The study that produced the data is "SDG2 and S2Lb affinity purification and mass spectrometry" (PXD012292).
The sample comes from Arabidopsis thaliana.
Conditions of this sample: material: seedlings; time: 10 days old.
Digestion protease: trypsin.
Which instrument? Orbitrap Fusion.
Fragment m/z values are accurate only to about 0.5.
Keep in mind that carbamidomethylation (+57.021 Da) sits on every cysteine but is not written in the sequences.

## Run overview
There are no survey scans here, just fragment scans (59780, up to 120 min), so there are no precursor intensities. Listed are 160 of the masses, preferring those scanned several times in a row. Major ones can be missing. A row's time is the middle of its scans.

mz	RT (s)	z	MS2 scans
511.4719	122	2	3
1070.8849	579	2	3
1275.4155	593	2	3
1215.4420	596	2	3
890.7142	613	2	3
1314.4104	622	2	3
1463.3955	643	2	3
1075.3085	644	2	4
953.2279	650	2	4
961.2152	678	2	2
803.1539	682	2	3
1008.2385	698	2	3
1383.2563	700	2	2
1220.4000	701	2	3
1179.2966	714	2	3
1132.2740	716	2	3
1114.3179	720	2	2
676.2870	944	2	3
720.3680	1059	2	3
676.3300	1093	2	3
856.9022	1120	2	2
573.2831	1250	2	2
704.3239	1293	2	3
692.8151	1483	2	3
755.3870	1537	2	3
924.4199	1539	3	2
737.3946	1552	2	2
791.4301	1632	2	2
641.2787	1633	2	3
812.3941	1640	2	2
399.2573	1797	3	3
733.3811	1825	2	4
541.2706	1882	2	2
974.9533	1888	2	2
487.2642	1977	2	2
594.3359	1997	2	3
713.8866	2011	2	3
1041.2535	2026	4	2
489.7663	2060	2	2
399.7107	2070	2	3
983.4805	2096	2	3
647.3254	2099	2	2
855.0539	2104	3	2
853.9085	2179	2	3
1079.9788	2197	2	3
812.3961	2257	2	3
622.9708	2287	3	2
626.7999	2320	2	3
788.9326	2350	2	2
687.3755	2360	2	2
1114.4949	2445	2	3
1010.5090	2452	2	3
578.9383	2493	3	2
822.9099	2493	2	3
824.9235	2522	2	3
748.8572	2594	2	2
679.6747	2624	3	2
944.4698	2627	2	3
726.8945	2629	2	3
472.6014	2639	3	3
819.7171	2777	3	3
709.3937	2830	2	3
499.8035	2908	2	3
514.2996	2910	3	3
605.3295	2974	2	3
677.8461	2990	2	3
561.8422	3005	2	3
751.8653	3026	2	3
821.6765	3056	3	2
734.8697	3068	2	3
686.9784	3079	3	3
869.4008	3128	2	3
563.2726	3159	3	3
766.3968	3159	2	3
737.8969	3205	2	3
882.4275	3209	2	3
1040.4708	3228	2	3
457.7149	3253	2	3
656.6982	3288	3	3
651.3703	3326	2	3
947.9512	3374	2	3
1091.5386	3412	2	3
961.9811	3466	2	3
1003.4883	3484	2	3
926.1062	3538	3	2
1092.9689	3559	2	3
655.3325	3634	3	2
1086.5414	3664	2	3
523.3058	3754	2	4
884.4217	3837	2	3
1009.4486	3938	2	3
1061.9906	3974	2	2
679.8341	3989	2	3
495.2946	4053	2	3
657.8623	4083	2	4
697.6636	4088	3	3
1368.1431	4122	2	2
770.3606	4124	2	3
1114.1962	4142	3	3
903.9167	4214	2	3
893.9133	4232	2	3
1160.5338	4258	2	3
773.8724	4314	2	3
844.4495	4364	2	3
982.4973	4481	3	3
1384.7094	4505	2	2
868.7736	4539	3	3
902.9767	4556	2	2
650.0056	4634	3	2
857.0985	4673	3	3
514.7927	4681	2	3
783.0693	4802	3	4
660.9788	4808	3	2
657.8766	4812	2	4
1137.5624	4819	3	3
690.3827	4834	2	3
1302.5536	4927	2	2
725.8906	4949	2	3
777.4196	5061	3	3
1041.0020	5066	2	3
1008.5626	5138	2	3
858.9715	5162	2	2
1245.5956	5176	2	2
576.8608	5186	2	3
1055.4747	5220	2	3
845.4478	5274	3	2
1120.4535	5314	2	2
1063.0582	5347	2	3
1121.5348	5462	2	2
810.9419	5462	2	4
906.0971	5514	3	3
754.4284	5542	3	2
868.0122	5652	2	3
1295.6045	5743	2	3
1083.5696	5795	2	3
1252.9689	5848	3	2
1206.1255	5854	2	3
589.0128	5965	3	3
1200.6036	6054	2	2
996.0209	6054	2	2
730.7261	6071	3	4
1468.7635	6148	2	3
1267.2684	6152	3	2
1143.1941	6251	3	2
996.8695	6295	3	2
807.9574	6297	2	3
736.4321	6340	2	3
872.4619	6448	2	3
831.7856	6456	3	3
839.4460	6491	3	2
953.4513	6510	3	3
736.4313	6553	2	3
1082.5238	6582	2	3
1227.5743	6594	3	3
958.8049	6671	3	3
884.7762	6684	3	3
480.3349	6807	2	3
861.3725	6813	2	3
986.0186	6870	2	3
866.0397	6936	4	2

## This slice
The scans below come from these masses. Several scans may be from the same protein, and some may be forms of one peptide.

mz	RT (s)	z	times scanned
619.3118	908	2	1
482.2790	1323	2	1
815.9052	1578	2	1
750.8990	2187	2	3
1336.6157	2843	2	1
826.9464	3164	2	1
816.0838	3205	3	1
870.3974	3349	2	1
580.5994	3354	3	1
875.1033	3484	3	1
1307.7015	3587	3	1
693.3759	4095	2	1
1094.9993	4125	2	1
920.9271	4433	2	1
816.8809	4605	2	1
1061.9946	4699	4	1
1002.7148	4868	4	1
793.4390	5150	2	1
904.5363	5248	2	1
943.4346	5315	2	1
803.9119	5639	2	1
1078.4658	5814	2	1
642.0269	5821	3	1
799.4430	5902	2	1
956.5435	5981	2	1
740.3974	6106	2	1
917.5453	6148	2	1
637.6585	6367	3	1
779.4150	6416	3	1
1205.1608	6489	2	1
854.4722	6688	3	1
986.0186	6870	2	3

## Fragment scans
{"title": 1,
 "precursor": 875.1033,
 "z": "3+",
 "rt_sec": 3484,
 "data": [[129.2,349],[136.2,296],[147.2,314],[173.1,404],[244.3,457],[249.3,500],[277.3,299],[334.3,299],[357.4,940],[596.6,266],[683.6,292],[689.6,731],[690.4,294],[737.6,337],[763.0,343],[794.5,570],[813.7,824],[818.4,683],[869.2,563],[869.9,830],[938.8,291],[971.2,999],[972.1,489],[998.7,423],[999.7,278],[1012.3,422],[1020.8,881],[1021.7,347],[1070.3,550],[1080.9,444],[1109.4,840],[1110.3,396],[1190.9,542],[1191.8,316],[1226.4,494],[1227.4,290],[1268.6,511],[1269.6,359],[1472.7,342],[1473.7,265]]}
Candidate: TAAYGHFGRDDADFTWEVVKPLK [confident]
From: S-adenosylmethionine synthase 4 (METK4, Q9LUT2)
Peaks accounted for: 129.2 y1-H2O, 136.2 imm. Y, 147.2 y1, 173.1 b2, 244.3 b3, 357.4 y3, 596.6 b11(2+), 683.6 y6, 689.6 b13(2+), 763.0 b14(2+), 813.7 b15(2+), 869.2 precursor-H2O(3+), 938.8 y16(2+), 971.2 b17(2+), 998.7 y8, 999.7 y8 isotope, 1012.3 y17(2+), 1020.8 b18(2+), 1070.3 b19(2+), 1080.9 y18(2+), 1109.4 y19(2+), 1190.9 y20(2+), 1226.4 y21(2+)

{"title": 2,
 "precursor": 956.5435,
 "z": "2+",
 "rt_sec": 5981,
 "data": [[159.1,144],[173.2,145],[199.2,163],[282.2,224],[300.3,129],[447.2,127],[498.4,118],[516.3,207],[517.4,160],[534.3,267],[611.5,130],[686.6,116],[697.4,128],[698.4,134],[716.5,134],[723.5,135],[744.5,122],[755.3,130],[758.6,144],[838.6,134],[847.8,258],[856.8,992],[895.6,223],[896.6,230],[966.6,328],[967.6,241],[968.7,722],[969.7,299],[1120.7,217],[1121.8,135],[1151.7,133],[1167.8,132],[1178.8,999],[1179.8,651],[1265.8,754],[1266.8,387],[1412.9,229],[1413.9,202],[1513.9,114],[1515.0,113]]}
Candidate: SLPTTFSPIPLQLLEQK [confident]
From: Serine hydroxymethyltransferase 7 (SHM7, Q84WV0)
Peaks accounted for: 173.2 a2, 517.4 y4, 716.5 b7-H2O, 758.6 y6, 856.8 y15(2+), 968.7 y8, 969.7 y8 isotope, 1178.8 y10, 1179.8 y10 isotope, 1265.8 y11, 1266.8 y11 isotope, 1412.9 y12, 1413.9 y12 isotope, 1513.9 y13, 1515.0 y13 isotope

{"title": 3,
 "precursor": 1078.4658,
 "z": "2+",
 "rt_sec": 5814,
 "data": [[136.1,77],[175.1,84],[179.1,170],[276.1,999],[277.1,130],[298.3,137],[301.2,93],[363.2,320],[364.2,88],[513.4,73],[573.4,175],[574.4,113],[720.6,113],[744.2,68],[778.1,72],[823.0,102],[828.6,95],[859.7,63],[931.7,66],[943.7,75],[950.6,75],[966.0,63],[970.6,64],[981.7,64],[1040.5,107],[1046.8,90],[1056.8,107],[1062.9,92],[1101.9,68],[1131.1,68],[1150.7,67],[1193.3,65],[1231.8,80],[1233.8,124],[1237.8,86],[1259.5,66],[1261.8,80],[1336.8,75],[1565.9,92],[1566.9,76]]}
Candidate: FPASAFVGNDCLCGSPLSPC [fairly confident]
From: Leucine-rich repeat (LRR) family protein (At1g33590, A0A1P8AWX3)
Peaks accounted for: 179.1 y1, 276.1 y2, 298.3 b3-H2O, 363.2 y3, 364.2 y3 isotope, 573.4 y5, 720.6 b7, 1150.7 y10, 1261.8 b12-H2O

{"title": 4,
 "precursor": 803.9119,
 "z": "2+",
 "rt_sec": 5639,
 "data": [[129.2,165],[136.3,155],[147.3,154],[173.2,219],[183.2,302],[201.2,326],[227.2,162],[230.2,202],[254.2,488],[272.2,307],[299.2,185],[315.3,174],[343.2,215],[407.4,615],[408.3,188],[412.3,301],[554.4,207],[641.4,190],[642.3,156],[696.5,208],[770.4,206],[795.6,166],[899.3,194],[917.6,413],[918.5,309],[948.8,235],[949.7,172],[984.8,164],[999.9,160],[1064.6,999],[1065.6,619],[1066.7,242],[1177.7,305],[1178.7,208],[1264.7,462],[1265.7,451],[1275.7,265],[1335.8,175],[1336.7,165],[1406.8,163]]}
Candidate: ISAASIFFESFPYK [confident]
From: Serine hydroxymethyltransferase 7 (SHM7, Q84WV0)
Peaks accounted for: 129.2 y1-H2O, 136.3 imm. Y, 147.3 y1, 173.2 a2, 183.2 b2-H2O, 201.2 b2, 254.2 b3-H2O, 272.2 b3, 315.3 a4, 343.2 b4, 407.4 y3, 408.3 y3 isotope, 412.3 b5-H2O, 554.4 y4, 641.4 y5, 770.4 y6, 917.6 y7, 918.5 y7 isotope, 1064.6 y8, 1065.6 y8 isotope, 1177.7 y9, 1178.7 y9 isotope, 1264.7 y10, 1265.7 y10 isotope, 1335.8 y11, 1336.7 y11 isotope, 1406.8 y12

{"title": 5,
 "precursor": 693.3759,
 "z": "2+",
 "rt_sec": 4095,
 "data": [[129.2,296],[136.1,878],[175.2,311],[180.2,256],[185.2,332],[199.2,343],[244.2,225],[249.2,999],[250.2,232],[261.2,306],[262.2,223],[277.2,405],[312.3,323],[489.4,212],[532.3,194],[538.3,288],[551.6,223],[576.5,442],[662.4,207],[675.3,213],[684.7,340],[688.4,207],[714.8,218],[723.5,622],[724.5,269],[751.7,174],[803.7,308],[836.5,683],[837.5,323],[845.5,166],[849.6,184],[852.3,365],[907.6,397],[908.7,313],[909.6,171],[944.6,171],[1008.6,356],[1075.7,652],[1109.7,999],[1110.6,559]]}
Candidate: YITTALFSSINR [confident]
From: S-sulfo-L-cysteine synthase (O-acetyl-L-serine-dependent), chloroplastic (CS26, O22682)
Peaks accounted for: 175.2 y1, 249.2 a2, 277.2 b2, 489.4 y4, 532.3 b5-H2O, 576.5 y5, 684.7 precursor-H2O(2+), 723.5 y6, 724.5 y6 isotope, 836.5 y7, 837.5 y7 isotope, 907.6 y8, 1008.6 y9, 1109.7 y10, 1110.6 y10 isotope

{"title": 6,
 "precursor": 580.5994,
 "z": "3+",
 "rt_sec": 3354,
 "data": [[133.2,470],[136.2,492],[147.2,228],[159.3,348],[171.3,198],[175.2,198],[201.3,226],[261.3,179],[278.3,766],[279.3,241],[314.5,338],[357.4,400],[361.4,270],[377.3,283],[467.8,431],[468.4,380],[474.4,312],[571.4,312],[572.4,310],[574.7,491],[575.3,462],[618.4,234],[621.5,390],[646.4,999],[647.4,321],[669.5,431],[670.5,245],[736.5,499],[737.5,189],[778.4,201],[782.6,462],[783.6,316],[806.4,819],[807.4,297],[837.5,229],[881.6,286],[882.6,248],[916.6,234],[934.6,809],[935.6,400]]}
Candidate: no reliable match

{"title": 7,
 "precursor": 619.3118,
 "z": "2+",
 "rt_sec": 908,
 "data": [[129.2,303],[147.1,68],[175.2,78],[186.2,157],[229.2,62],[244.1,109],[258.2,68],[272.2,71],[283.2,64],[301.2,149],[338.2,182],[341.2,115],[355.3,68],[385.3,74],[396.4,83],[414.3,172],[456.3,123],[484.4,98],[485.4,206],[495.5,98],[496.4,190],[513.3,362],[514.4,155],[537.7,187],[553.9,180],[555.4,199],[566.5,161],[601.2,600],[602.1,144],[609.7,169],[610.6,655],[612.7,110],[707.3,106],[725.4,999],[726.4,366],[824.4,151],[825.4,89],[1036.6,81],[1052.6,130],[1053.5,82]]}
Candidate: GKDLVPGDDHGK [confident]
From: Jacalin-related lectin 22 (JAL22, O80950)
Peaks accounted for: 129.2 y1-H2O, 147.1 y1, 186.2 b2, 283.2 b3-H2O, 301.2 b3, 341.2 y3, 396.4 b4-H2O, 414.3 b4, 456.3 y4, 485.4 a5, 496.4 b5-NH3, 513.3 b5, 514.4 b5 isotope, 610.6 precursor-H2O(2+), 707.3 y7-H2O, 725.4 y7, 726.4 y7 isotope, 824.4 y8, 825.4 y8 isotope, 1052.6 y10, 1053.5 y10 isotope

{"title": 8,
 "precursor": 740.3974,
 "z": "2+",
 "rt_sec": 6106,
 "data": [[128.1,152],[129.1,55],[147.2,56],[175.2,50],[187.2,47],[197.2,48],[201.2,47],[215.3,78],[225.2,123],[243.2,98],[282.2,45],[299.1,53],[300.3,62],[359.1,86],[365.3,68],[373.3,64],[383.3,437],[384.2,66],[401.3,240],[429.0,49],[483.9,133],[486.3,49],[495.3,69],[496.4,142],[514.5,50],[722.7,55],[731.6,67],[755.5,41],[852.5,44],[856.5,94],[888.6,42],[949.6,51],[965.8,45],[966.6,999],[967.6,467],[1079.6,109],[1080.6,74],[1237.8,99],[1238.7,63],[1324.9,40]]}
Candidate: [Acetyl]-LSGTIPNFLSNFK [fairly confident]
From: Leucine-rich repeat (LRR) family protein (At1g33590, A0A1P8AWX3)
Peaks accounted for: 128.1 a1, 147.2 y1, 215.3 a2, 225.2 b2-H2O, 243.2 b2, 282.2 b3-H2O, 300.3 b3, 373.3 a4, 383.3 b4-H2O, 401.3 b4, 483.9 y8(2+), 486.3 a5, 495.3 y4, 496.4 b5-H2O, 514.5 b5, 731.6 precursor-H2O(2+), 755.5 y6, 852.5 y7-NH3, 949.6 y8-NH3, 966.6 y8, 967.6 y8 isotope, 1079.6 y9, 1080.6 y9 isotope, 1237.8 y11, 1238.7 y11 isotope, 1324.9 y12

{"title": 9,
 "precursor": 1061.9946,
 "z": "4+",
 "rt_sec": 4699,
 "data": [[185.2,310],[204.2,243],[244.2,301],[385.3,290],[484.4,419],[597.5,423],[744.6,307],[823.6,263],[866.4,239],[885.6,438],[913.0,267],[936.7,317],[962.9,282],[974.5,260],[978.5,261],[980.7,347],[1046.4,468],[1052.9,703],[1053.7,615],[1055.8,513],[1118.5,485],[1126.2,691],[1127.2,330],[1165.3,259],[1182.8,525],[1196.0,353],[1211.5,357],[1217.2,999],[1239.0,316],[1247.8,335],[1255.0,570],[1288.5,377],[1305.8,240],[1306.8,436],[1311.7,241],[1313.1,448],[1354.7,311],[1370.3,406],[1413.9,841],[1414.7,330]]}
Candidate: ALEAVLPKPSTAQLSDMEIDECEETTLHDVNIEDEM[Oxidation]R [leaning]; ALEAVLPKPSTAQLSDM[Oxidation]EIDECEETTLHDVNIEDEMR [doubtful]
Positional isomers that this scan does not fully resolve.
From: Chaperone protein dnaJ 3 (ATJ3, Q94AW8)
Peaks accounted for (first sequence): 185.2 b2, 385.3 b4, 484.4 b5, 597.5 b6, 744.6 y12(2+), 978.5 a10, 980.7 y24(3+), 1055.8 b20(2+), 1126.2 y18(2+), 1182.8 y19(2+), 1217.2 y31(3+), 1255.0 y32(3+), 1306.8 b13, 1311.7 y34(3+), 1354.7 y35(3+), 1370.3 y22(2+), 1413.9 y23(2+)

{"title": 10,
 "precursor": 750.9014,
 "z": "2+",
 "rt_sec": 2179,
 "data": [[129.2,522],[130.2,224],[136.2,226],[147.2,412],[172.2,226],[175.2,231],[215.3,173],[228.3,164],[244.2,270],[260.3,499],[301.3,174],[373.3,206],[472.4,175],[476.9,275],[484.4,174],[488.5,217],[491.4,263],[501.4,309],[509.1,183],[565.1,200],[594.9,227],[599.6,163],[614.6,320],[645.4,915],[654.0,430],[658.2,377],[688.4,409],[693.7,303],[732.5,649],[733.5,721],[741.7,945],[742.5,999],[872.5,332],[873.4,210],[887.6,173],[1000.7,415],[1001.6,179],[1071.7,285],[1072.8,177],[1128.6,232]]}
Candidate: GNEEAKEELQLLK [confident]
From: Probable transmembrane GTPase FZO-like, chloroplastic (FZL, Q1KPV0)
Peaks accounted for: 129.2 y1-H2O, 147.2 y1, 172.2 b2, 260.3 y2, 301.3 b3, 373.3 y3, 484.4 b5-NH3 or y4-NH3, 501.4 y4 or b5, 565.1 b10(2+), 614.6 y5, 741.7 precursor-H2O(2+), 872.5 y7, 873.4 y7 isotope, 887.6 b8, 1000.7 y8, 1001.6 y8 isotope, 1071.7 y9, 1072.8 y9 isotope, 1128.6 b10

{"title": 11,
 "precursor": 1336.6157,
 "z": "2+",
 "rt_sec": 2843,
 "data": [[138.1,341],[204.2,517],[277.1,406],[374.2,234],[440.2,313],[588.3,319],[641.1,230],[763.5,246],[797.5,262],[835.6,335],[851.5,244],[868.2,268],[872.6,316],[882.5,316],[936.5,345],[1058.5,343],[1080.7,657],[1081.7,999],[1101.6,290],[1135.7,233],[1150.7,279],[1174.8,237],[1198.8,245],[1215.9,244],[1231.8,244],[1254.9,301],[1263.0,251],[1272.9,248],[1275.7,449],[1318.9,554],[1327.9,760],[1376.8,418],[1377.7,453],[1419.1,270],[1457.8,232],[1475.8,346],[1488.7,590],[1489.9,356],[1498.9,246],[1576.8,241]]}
Candidate: FEYVQEDGEVVTTEYGTTNQHPK isolated at M+1 [fairly confident]
From: Jacalin-related lectin 22 (JAL22, O80950)
Peaks accounted for: 277.1 b2, 440.2 b3, 882.5 y8, 1263.0 y22(2+) or b22(2+), 1275.7 y11, 1376.8 y12, 1377.7 y12 isotope, 1457.8 y13-H2O, 1475.8 y13

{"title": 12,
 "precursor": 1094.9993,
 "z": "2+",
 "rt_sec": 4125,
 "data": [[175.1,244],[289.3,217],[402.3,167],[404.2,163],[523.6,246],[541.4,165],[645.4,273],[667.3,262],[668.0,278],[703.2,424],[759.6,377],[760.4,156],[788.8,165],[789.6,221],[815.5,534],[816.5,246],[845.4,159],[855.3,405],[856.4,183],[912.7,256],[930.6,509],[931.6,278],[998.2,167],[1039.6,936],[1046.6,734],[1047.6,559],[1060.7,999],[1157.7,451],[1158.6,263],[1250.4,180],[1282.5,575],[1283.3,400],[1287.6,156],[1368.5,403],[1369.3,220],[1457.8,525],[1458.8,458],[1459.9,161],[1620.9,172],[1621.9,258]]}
Candidate: GNSYFYGNENIDGLNELNR [confident]
From: YTH domain-containing protein ECT4 (ECT4, A0A1P8AS03)
Peaks accounted for: 175.1 y1, 289.3 y2, 402.3 y3, 404.2 b4-H2O, 541.4 a5, 645.4 y5, 815.5 y7, 816.5 y7 isotope, 930.6 y8, 931.6 y8 isotope, 1157.7 y10, 1158.6 y10 isotope, 1457.8 y13, 1458.8 y13 isotope, 1620.9 y14

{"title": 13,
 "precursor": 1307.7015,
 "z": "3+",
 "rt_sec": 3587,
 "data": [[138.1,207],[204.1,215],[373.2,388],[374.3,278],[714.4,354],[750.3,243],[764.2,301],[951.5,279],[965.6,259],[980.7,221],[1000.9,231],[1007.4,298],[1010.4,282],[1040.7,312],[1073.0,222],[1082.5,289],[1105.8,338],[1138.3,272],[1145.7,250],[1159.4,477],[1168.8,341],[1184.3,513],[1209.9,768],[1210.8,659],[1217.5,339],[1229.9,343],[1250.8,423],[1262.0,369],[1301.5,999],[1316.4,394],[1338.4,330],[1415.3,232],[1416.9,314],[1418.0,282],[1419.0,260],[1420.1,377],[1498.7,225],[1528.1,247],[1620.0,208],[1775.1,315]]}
Candidate: VHTVLISTQHDETVTNDEIAADLKEHVIKPVIPEK isolated at M+2 [leaning]
From: S-adenosylmethionine synthase 4 (METK4, Q9LUT2), if the peptide is right
Peaks accounted for: 373.2 y3, 750.3 b7, 951.5 a9, 1010.4 b18(2+), 1073.0 y19(2+), 1138.3 b21(2+), 1145.7 b31(3+), 1159.4 y10, 1229.9 y22(2+), 1316.4 b24(2+), 1416.9 y12, 1418.0 y12 isotope, 1498.7 b27(2+)

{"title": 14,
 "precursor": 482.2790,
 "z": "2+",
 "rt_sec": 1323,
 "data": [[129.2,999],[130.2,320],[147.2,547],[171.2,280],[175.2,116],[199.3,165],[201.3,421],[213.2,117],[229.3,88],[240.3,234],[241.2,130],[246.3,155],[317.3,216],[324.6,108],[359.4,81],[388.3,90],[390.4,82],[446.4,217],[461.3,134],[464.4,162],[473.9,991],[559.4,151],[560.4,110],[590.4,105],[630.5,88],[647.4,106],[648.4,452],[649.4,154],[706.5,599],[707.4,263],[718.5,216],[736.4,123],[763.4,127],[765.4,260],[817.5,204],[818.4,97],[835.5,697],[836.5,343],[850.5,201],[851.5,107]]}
Candidate: KEFIEAVK [confident]
From: Glutathione S-transferase U20 (GSTU20, Q8L7C9)
Peaks accounted for: 129.2 y1-H2O, 147.2 y1, 229.3 y2-NH3, 240.3 b2-H2O, 246.3 y2, 317.3 y3, 388.3 b3-NH3, 446.4 y4, 559.4 y5, 647.4 b5, 706.5 y6, 707.4 y6 isotope, 718.5 b6, 817.5 b7, 818.4 b7 isotope, 835.5 y7, 836.5 y7 isotope

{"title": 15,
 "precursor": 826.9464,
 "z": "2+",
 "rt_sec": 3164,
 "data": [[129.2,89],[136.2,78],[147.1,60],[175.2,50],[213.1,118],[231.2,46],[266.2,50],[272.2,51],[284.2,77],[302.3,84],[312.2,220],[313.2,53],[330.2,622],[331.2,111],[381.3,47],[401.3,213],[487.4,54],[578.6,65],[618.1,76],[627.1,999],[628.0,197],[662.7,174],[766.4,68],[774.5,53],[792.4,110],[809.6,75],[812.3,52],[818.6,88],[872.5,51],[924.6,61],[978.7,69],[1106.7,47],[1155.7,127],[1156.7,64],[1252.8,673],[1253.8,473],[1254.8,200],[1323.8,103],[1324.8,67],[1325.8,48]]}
Candidate: [Acetyl]-STVAPPADQAADVLKK [fairly confident]
From: YTH domain-containing protein ECT4 (ECT4, A0A1P8AS03)
Peaks accounted for: 129.2 y1-H2O, 147.1 y1, 213.1 b2-H2O, 231.2 b2, 302.3 a3, 312.2 b3-H2O, 330.2 b3, 401.3 b4, 487.4 y4, 578.6 y11(2+), 627.1 y12(2+), 662.7 y13(2+), 872.5 y8, 1155.7 y11, 1156.7 y11 isotope, 1252.8 y12, 1253.8 y12 isotope, 1323.8 y13, 1324.8 y13 isotope

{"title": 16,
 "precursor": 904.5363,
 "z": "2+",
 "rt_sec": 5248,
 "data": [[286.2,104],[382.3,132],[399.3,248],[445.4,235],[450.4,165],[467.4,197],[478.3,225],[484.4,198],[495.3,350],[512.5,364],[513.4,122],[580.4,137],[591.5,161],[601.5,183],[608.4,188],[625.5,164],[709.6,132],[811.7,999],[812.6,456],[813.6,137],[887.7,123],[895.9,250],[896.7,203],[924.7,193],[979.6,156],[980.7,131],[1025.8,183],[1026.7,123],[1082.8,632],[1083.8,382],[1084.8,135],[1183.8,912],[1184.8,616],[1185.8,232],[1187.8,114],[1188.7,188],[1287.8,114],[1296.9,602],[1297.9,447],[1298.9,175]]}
Candidate: LGNNLLTGTIPLGVANLK [confident]
From: Leucine-rich repeat (LRR) family protein (At1g33590, A0A1P8AWX3)
Peaks accounted for: 382.3 b4-NH3, 399.3 b4, 445.4 y4, 484.4 a5, 495.3 b5-NH3, 512.5 b5, 513.4 b5 isotope, 601.5 y6, 608.4 b6-NH3, 625.5 b6, 709.6 b7-NH3, 811.7 y8, 812.6 y8 isotope, 895.9 precursor-H2O(2+), 924.7 y9, 979.6 b10-H2O, 1025.8 y10, 1026.7 y10 isotope, 1082.8 y11, 1083.8 y11 isotope, 1183.8 y12, 1184.8 y12 isotope, 1296.9 y13, 1297.9 y13 isotope

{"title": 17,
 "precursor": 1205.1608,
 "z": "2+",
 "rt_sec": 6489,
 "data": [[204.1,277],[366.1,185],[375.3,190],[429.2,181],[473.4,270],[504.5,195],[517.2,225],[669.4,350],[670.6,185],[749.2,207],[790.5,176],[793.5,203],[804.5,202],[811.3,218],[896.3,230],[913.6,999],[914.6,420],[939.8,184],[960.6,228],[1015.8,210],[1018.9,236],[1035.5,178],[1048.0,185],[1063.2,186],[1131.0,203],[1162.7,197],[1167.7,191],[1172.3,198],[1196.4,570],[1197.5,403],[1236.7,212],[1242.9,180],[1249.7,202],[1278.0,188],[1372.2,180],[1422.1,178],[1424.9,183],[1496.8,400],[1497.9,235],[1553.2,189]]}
Candidate: IFNLDLSHNLLTDPFPVLNVK [fairly confident]
From: Leucine-rich repeat (LRR) family protein (At1g33590, A0A1P8AWX3)
Peaks accounted for: 375.3 b3, 473.4 y4, 669.4 y6, 670.6 y6 isotope, 749.2 b13(2+), 913.6 y8, 914.6 y8 isotope, 1167.7 b10, 1196.4 precursor-H2O(2+), 1242.9 y11, 1496.8 b13, 1497.9 b13 isotope

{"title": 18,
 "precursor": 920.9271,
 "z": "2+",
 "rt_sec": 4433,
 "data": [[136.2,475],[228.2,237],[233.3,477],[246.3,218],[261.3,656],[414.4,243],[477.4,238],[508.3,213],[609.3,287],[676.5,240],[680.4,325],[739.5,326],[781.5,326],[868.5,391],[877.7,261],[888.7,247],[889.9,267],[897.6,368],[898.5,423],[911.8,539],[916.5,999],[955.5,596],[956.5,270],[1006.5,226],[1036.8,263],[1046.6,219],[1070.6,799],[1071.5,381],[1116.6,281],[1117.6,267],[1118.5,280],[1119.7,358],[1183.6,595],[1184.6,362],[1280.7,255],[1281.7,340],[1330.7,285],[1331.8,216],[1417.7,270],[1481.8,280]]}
Candidate: FLYSFLDSSTATGM[Oxidation]ER [confident]
From: Probable transmembrane GTPase FZO-like, chloroplastic (FZL, Q1KPV0)
Peaks accounted for: 136.2 imm. Y, 233.3 a2, 261.3 b2, 508.3 y4, 609.3 y5, 680.4 y6, 781.5 y7, 868.5 y8, 911.8 precursor-H2O(2+), 955.5 y9, 956.5 y9 isotope, 1070.6 y10, 1071.5 y10 isotope, 1183.6 y11, 1184.6 y11 isotope, 1330.7 y12, 1331.8 y12 isotope, 1417.7 y13

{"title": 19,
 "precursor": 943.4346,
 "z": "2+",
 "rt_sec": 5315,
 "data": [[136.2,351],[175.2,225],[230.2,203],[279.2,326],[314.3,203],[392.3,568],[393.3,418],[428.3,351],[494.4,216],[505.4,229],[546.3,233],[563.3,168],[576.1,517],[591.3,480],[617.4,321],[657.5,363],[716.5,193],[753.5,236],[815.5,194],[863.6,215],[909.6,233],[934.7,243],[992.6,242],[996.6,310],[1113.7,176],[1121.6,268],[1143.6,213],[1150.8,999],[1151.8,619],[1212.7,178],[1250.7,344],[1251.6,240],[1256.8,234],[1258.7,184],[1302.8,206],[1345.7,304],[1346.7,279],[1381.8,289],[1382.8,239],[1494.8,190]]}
Candidate: DYLLMEEEFVANQER [confident]
From: 26S proteasome regulatory subunit 4 homolog A (RPT2A, Q9SZD4) (or a close relative)
Peaks accounted for: 136.2 imm. Y, 175.2 y1, 279.2 b2, 392.3 b3, 505.4 b4, 546.3 y4, 617.4 y5, 716.5 y6, 863.6 y7, 934.7 precursor-H2O(2+), 992.6 y8, 1121.6 y9, 1250.7 y10, 1251.6 y10 isotope, 1381.8 y11, 1382.8 y11 isotope, 1494.8 y12

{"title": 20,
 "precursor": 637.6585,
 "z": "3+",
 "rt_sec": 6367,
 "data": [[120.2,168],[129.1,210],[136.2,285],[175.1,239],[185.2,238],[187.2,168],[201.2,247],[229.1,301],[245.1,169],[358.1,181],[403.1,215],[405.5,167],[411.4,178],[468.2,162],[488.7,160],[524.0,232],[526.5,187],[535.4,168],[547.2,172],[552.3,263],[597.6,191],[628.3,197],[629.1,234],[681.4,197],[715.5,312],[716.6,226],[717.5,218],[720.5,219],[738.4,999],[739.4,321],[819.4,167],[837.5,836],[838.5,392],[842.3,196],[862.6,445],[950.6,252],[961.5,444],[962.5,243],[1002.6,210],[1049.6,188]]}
Candidate: IDEPFLM[Oxidation]VIVGEFNSGK [confident]
From: Probable transmembrane GTPase FZO-like, chloroplastic (FZL, Q1KPV0)
Peaks accounted for: 120.2 imm. F, 129.1 y1-H2O, 187.2 y2-NH3, 201.2 a2, 229.1 b2, 535.4 y5-NH3, 552.3 y5, 681.4 y6, 715.5 b6, 738.4 y7, 739.4 y7 isotope, 837.5 y8, 838.5 y8 isotope, 842.3 y15(2+), 862.6 b7, 950.6 y9, 961.5 b8, 962.5 b8 isotope, 1049.6 y10

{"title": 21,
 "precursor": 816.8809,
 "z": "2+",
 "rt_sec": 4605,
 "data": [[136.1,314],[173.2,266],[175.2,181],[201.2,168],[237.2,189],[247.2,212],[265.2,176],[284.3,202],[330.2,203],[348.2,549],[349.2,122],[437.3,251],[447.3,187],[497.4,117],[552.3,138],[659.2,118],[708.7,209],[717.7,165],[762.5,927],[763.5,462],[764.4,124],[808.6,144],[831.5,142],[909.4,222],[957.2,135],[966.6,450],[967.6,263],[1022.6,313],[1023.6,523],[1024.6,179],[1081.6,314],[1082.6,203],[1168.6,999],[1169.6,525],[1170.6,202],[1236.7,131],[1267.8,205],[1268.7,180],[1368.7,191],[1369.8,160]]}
Candidate: YTTVSDGFPLDFDR [confident]
From: UDP-glycosyltransferase 86A1 (UGT86A1, Q9SJL0)
Peaks accounted for: 175.2 y1, 237.2 a2, 247.2 b2-H2O, 265.2 b2, 348.2 b3-H2O, 437.3 y3, 447.3 b4-H2O, 552.3 y4 or b5, 762.5 y6, 763.5 y6 isotope, 909.4 y7, 966.6 y8, 967.6 y8 isotope, 1081.6 y9, 1082.6 y9 isotope, 1168.6 y10, 1169.6 y10 isotope, 1267.8 y11, 1268.7 y11 isotope, 1368.7 y12, 1369.8 y12 isotope

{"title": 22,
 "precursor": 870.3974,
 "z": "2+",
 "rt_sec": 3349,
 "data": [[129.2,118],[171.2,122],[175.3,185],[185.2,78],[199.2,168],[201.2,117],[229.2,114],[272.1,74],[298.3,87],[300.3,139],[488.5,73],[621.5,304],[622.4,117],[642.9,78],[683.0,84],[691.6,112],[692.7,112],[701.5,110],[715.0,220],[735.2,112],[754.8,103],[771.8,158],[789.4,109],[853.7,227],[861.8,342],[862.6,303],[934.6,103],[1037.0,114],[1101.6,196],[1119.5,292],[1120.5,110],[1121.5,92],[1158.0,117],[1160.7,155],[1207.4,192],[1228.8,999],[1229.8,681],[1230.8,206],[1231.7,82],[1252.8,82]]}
Candidate: [Acetyl]-RCESACPTDFLSVR [tentative]
From: Photosystem I iron-sulfur center (psaC, P62090), if the peptide is right
Peaks accounted for: 171.2 a1, 175.3 y1, 199.2 b1, 488.5 b3, 621.5 y5, 622.4 y5 isotope, 691.6 y12(2+), 771.8 y13(2+), 789.4 b6-NH3, 861.8 precursor-H2O(2+), 934.6 y8, 1101.6 b9-H2O, 1119.5 b9, 1120.5 b9 isotope, 1252.8 y11

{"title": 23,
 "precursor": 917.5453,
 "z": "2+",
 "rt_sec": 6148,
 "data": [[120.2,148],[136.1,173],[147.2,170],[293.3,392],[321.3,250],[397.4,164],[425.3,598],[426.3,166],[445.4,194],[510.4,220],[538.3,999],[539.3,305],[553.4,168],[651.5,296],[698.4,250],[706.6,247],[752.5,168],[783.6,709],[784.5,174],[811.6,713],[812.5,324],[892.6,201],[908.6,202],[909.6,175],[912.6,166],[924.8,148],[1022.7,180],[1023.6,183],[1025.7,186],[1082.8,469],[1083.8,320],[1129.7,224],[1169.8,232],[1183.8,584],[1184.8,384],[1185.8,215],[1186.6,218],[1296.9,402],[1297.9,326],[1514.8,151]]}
Compared with scan 16, this peptide measures about 26.02 Da heavier. Shared peaks include that scan's y4, y8, y9, y10, y11, y12 and y13. Moved by the same mass: that scan's b4 to 425.3, b5 to 538.3, b6 to 651.5.
Candidate: [Delta:H(2)C(2)]-LGNNLLTGTIPLGVANLK [leaning]
From: Leucine-rich repeat (LRR) family protein (At1g33590, A0A1P8AWX3), if the peptide is right
Peaks accounted for: 147.2 y1, 293.3 b3-H2O, 397.4 a4, 425.3 b4, 426.3 b4 isotope, 445.4 y4, 510.4 a5, 538.3 b5, 539.3 b5 isotope, 651.5 b6, 752.5 b7, 811.6 y8, 812.5 y8 isotope, 892.6 b9-H2O, 908.6 precursor-H2O(2+), 924.8 y9, 1023.6 b10, 1025.7 y10, 1082.8 y11, 1083.8 y11 isotope, 1183.8 y12, 1184.8 y12 isotope, 1296.9 y13, 1297.9 y13 isotope

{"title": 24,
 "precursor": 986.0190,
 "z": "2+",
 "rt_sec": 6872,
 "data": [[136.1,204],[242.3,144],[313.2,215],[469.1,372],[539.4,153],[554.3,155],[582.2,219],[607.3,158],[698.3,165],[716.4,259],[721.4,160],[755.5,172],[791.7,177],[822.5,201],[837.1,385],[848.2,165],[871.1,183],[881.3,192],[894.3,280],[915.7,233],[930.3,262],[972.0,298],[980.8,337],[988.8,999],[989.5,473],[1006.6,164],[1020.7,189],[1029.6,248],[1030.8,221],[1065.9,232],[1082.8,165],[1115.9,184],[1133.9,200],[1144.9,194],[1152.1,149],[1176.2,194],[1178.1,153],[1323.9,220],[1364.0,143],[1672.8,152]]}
Candidate: unknown

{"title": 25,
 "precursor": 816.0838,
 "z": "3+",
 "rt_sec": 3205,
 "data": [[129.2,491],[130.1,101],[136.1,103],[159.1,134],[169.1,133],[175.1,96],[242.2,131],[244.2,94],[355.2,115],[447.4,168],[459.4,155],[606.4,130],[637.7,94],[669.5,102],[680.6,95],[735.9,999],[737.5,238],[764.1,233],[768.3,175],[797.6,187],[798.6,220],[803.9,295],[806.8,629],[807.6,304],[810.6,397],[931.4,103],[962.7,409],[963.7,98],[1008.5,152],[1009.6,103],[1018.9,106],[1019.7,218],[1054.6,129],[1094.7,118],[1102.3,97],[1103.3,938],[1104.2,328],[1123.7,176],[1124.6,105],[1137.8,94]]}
Candidate: KLPAIGGNEGVTWDDGVYDGVRK [confident]
From: Jacalin-related lectin 22 (JAL22, O80950)
Peaks accounted for: 129.2 y1-H2O, 136.1 imm. Y, 159.1 imm. W, 242.2 b2, 447.4 y8(2+), 459.4 y4, 735.9 y21(3+), 737.5 y6, 962.7 y18(2+), 1008.5 y9, 1009.6 y9 isotope, 1018.9 y19(2+), 1054.6 y20(2+), 1103.3 y21(2+), 1123.7 y10, 1124.6 y10 isotope, 1137.8 b12

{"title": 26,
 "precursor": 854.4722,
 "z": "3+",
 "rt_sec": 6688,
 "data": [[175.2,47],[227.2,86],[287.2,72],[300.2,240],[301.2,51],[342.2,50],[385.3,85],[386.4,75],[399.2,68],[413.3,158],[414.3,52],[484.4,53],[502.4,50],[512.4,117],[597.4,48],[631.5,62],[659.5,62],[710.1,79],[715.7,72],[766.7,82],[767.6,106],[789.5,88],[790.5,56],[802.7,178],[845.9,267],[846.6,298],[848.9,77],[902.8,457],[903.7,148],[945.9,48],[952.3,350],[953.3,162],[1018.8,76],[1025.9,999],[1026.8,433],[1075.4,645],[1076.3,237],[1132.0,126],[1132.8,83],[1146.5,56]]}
Candidate: ADLLVFVLSADRPLTESEVAFLR [fairly confident]
From: Probable transmembrane GTPase FZO-like, chloroplastic (FZL, Q1KPV0)
Peaks accounted for: 175.2 y1, 300.2 b3, 385.3 a4, 413.3 b4, 414.3 b4 isotope, 484.4 a5, 512.4 b5, 659.5 b6, 766.7 y13(2+), 802.7 y14(2+), 845.9 y15(2+), 902.8 y16(2+), 952.3 y17(2+), 1025.9 y18(2+), 1075.4 y19(2+), 1132.0 y20(2+), 1146.5 y10-H2O

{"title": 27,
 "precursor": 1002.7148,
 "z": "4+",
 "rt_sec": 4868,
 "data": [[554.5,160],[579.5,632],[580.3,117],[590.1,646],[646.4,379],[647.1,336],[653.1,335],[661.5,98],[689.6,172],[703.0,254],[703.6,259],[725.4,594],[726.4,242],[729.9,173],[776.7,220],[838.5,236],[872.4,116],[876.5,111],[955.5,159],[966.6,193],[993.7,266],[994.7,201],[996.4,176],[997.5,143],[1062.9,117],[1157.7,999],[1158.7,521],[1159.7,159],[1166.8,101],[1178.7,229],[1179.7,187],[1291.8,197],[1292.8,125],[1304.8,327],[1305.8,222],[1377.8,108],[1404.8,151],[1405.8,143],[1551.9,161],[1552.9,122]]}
Candidate: none found

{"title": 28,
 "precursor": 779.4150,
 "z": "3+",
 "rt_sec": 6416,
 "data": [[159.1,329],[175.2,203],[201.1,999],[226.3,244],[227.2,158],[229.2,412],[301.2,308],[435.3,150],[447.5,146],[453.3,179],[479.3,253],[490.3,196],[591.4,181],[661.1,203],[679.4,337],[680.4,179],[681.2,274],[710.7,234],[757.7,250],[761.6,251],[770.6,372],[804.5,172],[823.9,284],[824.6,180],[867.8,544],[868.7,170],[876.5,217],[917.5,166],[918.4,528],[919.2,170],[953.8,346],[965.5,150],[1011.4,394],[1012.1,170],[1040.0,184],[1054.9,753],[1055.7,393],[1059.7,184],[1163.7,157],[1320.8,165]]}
Candidate: DLSDATSNLVNFVNIVAKPYR [confident]
From: Probable transmembrane GTPase FZO-like, chloroplastic (FZL, Q1KPV0)
Peaks accounted for: 175.2 y1, 201.1 a2, 229.2 b2, 435.3 y3, 661.1 y11(2+), 710.7 y12(2+), 804.5 b8, 823.9 y14(2+), 867.8 y15(2+), 917.5 b9, 918.4 y16(2+), 953.8 y17(2+), 1011.4 y18(2+), 1054.9 y19(2+), 1059.7 y9, 1320.8 y11

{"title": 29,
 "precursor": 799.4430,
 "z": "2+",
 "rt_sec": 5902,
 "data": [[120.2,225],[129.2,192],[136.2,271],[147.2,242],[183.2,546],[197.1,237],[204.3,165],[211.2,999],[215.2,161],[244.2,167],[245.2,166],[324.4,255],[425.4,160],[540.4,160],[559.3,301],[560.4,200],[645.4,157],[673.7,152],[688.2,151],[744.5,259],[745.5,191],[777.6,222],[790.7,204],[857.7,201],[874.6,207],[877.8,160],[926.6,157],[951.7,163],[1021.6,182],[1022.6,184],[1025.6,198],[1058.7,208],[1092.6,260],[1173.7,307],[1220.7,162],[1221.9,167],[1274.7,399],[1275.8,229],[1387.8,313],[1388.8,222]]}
Candidate: [Delta:H(2)C(2)]-IALTDNSIVEQALGK [fairly confident]
From: Large ribosomal subunit protein uL30y (RPL7B, P60040)
Peaks accounted for: 129.2 y1-H2O, 147.2 y1, 183.2 a2, 204.3 y2, 211.2 b2, 324.4 b3, 425.4 b4, 540.4 b5, 645.4 y6, 744.5 y7, 790.7 precursor-H2O(2+), 857.7 y8, 926.6 y9-H2O, 1058.7 y10, 1173.7 y11, 1274.7 y12, 1275.8 y12 isotope, 1387.8 y13, 1388.8 y13 isotope

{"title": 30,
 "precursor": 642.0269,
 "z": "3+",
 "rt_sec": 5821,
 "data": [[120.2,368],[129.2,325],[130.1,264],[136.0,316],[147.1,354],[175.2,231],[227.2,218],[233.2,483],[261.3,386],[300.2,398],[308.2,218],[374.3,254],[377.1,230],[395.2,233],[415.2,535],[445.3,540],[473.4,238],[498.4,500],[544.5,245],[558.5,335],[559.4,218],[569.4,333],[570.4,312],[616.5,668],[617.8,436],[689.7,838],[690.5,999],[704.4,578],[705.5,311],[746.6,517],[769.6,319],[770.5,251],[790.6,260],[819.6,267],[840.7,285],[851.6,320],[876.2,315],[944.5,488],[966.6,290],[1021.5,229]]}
Candidate: NGFSGNLPPSIASLAPILR [fairly confident]
From: Leucine-rich repeat (LRR) family protein (At1g33590, A0A1P8AWX3)
Peaks accounted for: 120.2 imm. F, 175.2 y1, 498.4 y4, 569.4 y5 or y11(2+), 617.8 y12(2+), 690.5 b7, 769.6 y7, 840.7 y8

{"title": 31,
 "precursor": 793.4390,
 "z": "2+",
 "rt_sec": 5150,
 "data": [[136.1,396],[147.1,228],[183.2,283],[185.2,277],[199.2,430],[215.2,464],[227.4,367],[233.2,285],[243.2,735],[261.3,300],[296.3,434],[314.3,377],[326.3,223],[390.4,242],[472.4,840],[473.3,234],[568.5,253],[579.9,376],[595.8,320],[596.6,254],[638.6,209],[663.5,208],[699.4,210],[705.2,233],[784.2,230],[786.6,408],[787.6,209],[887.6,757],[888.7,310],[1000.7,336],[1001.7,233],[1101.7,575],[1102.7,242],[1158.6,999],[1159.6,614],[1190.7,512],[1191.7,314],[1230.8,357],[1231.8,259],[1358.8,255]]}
Candidate: ELLETITSNLPLDK [confident]
From: BTB/POZ domain-containing protein At5g66560 (At5g66560, Q94A73)
Peaks accounted for: 147.1 y1, 215.2 a2, 243.2 b2, 472.4 y4, 473.3 y4 isotope, 568.5 b5-H2O or y5-NH3, 663.5 y12-H2O(2+), 699.4 y6 or b6, 786.6 y7, 787.6 y7 isotope, 887.6 y8, 888.7 y8 isotope, 1000.7 y9, 1101.7 y10, 1102.7 y10 isotope, 1230.8 y11, 1231.8 y11 isotope

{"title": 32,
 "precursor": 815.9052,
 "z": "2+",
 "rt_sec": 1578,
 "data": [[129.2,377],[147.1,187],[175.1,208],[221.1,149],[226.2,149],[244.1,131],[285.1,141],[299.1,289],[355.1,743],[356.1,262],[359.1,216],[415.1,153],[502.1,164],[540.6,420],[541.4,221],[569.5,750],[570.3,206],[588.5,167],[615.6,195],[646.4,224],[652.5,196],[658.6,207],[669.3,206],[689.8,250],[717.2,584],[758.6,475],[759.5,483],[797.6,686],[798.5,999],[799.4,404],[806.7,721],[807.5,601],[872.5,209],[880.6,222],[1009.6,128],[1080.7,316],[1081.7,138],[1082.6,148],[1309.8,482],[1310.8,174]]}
Candidate: DKDGNTQILGSPTER [confident]
From: Calcium-transporting ATPase 4, plasma membrane-type (ACA4, O22218)
Peaks accounted for: 175.1 y1, 226.2 b2-H2O, 244.1 b2, 359.1 b3, 646.4 y6, 758.6 y14(2+), 759.5 y7, 806.7 precursor-H2O(2+), 872.5 b8 or y8, 1309.8 b13-H2O, 1310.8 b13-H2O isotope

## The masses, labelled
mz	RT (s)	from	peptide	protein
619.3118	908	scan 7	GKDLVPGDDHGK	JAL22
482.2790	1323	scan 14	KEFIEAVK	GSTU20
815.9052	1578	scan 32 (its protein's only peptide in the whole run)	DKDGNTQILGSPTER	ACA4 (rests on one peptide)
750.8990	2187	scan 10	GNEEAKEELQLLK	FZL
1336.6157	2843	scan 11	FEYVQEDGEVVTTEYGTTNQHPK isolated at M+1	JAL22
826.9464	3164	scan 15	[Acetyl]-STVAPPADQAADVLKK	ECT4
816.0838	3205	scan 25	KLPAIGGNEGVTWDDGVYDGVRK	JAL22
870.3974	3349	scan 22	[Acetyl]-RCESACPTDFLSVR (only a guess)	psaC, if the peptide is right
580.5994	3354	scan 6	unlabelled	-
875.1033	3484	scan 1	TAAYGHFGRDDADFTWEVVKPLK	METK4
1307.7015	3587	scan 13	VHTVLISTQHDETVTNDEIAADLKEHVIKPVIPEK isolated at M+2 (uncertain)	METK4, if the peptide is right
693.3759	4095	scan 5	YITTALFSSINR	CS26
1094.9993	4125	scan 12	GNSYFYGNENIDGLNELNR	ECT4
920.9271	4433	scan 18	FLYSFLDSSTATGM[Oxidation]ER	FZL
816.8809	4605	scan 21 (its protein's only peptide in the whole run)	YTTVSDGFPLDFDR	UGT86A1 (rests on one peptide)
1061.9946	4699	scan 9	ALEAVLPKPSTAQLSDMEIDECEETTLHDVNIEDEM[Oxidation]R (site uncertain)	ATJ3
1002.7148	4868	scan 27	unlabelled	-
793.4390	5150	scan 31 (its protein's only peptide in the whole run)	ELLETITSNLPLDK	At5g66560 (rests on one peptide)
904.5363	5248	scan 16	LGNNLLTGTIPLGVANLK	Leucine-rich repeat (LRR) family protein (A0A1P8AWX3)
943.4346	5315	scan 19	DYLLMEEEFVANQER	RPT2A (or a close relative)
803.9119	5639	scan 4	ISAASIFFESFPYK	SHM7
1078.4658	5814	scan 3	FPASAFVGNDCLCGSPLSPC	Leucine-rich repeat (LRR) family protein (A0A1P8AWX3)
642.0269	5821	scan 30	NGFSGNLPPSIASLAPILR	Leucine-rich repeat (LRR) family protein (A0A1P8AWX3)
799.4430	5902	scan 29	[Delta:H(2)C(2)]-IALTDNSIVEQALGK	RPL7B
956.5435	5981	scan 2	SLPTTFSPIPLQLLEQK	SHM7
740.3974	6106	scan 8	[Acetyl]-LSGTIPNFLSNFK	Leucine-rich repeat (LRR) family protein (A0A1P8AWX3)
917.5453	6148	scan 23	[Delta:H(2)C(2)]-LGNNLLTGTIPLGVANLK (uncertain)	Leucine-rich repeat (LRR) family protein (A0A1P8AWX3), if the peptide is right
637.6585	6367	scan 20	IDEPFLM[Oxidation]VIVGEFNSGK	FZL
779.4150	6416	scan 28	DLSDATSNLVNFVNIVAKPYR	FZL
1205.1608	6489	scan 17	IFNLDLSHNLLTDPFPVLNVK	Leucine-rich repeat (LRR) family protein (A0A1P8AWX3)
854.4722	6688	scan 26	ADLLVFVLSADRPLTESEVAFLR	FZL
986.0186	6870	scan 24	unlabelled	-

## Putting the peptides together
- Scans 2 and 4: 2 peptides of Serine hydroxymethyltransferase 7 (SHM7, Q84WV0). These scans cover residues 46-62 and 273-286 of its 598 residues.
- Scans 3, 8, 16, 17 and 30: 5 peptides of Leucine-rich repeat (LRR) family protein (At1g33590, A0A1P8AWX3). These scans cover residues 218-235, 269-287, 296-308, 334-354 and 493-512 of its 514 residues. Scan 23 may belong here too.
- Scans 7, 11 and 25: 3 peptides of Jacalin-related lectin 22 (JAL22, O80950). These scans cover residues 44-66, 313-335 and 355-366 of its 458 residues.
- Scans 10, 18, 20, 26 and 28: 5 peptides of Probable transmembrane GTPase FZO-like, chloroplastic (FZL, Q1KPV0). These scans cover residues 238-250, 346-362, 448-470, 561-576 and 849-869 of its 912 residues.
- Scans 12 and 15: 2 peptides of YTH domain-containing protein ECT4 (ECT4, A0A1P8AS03). These scans cover residues 2-17 and 342-360 of its 605 residues.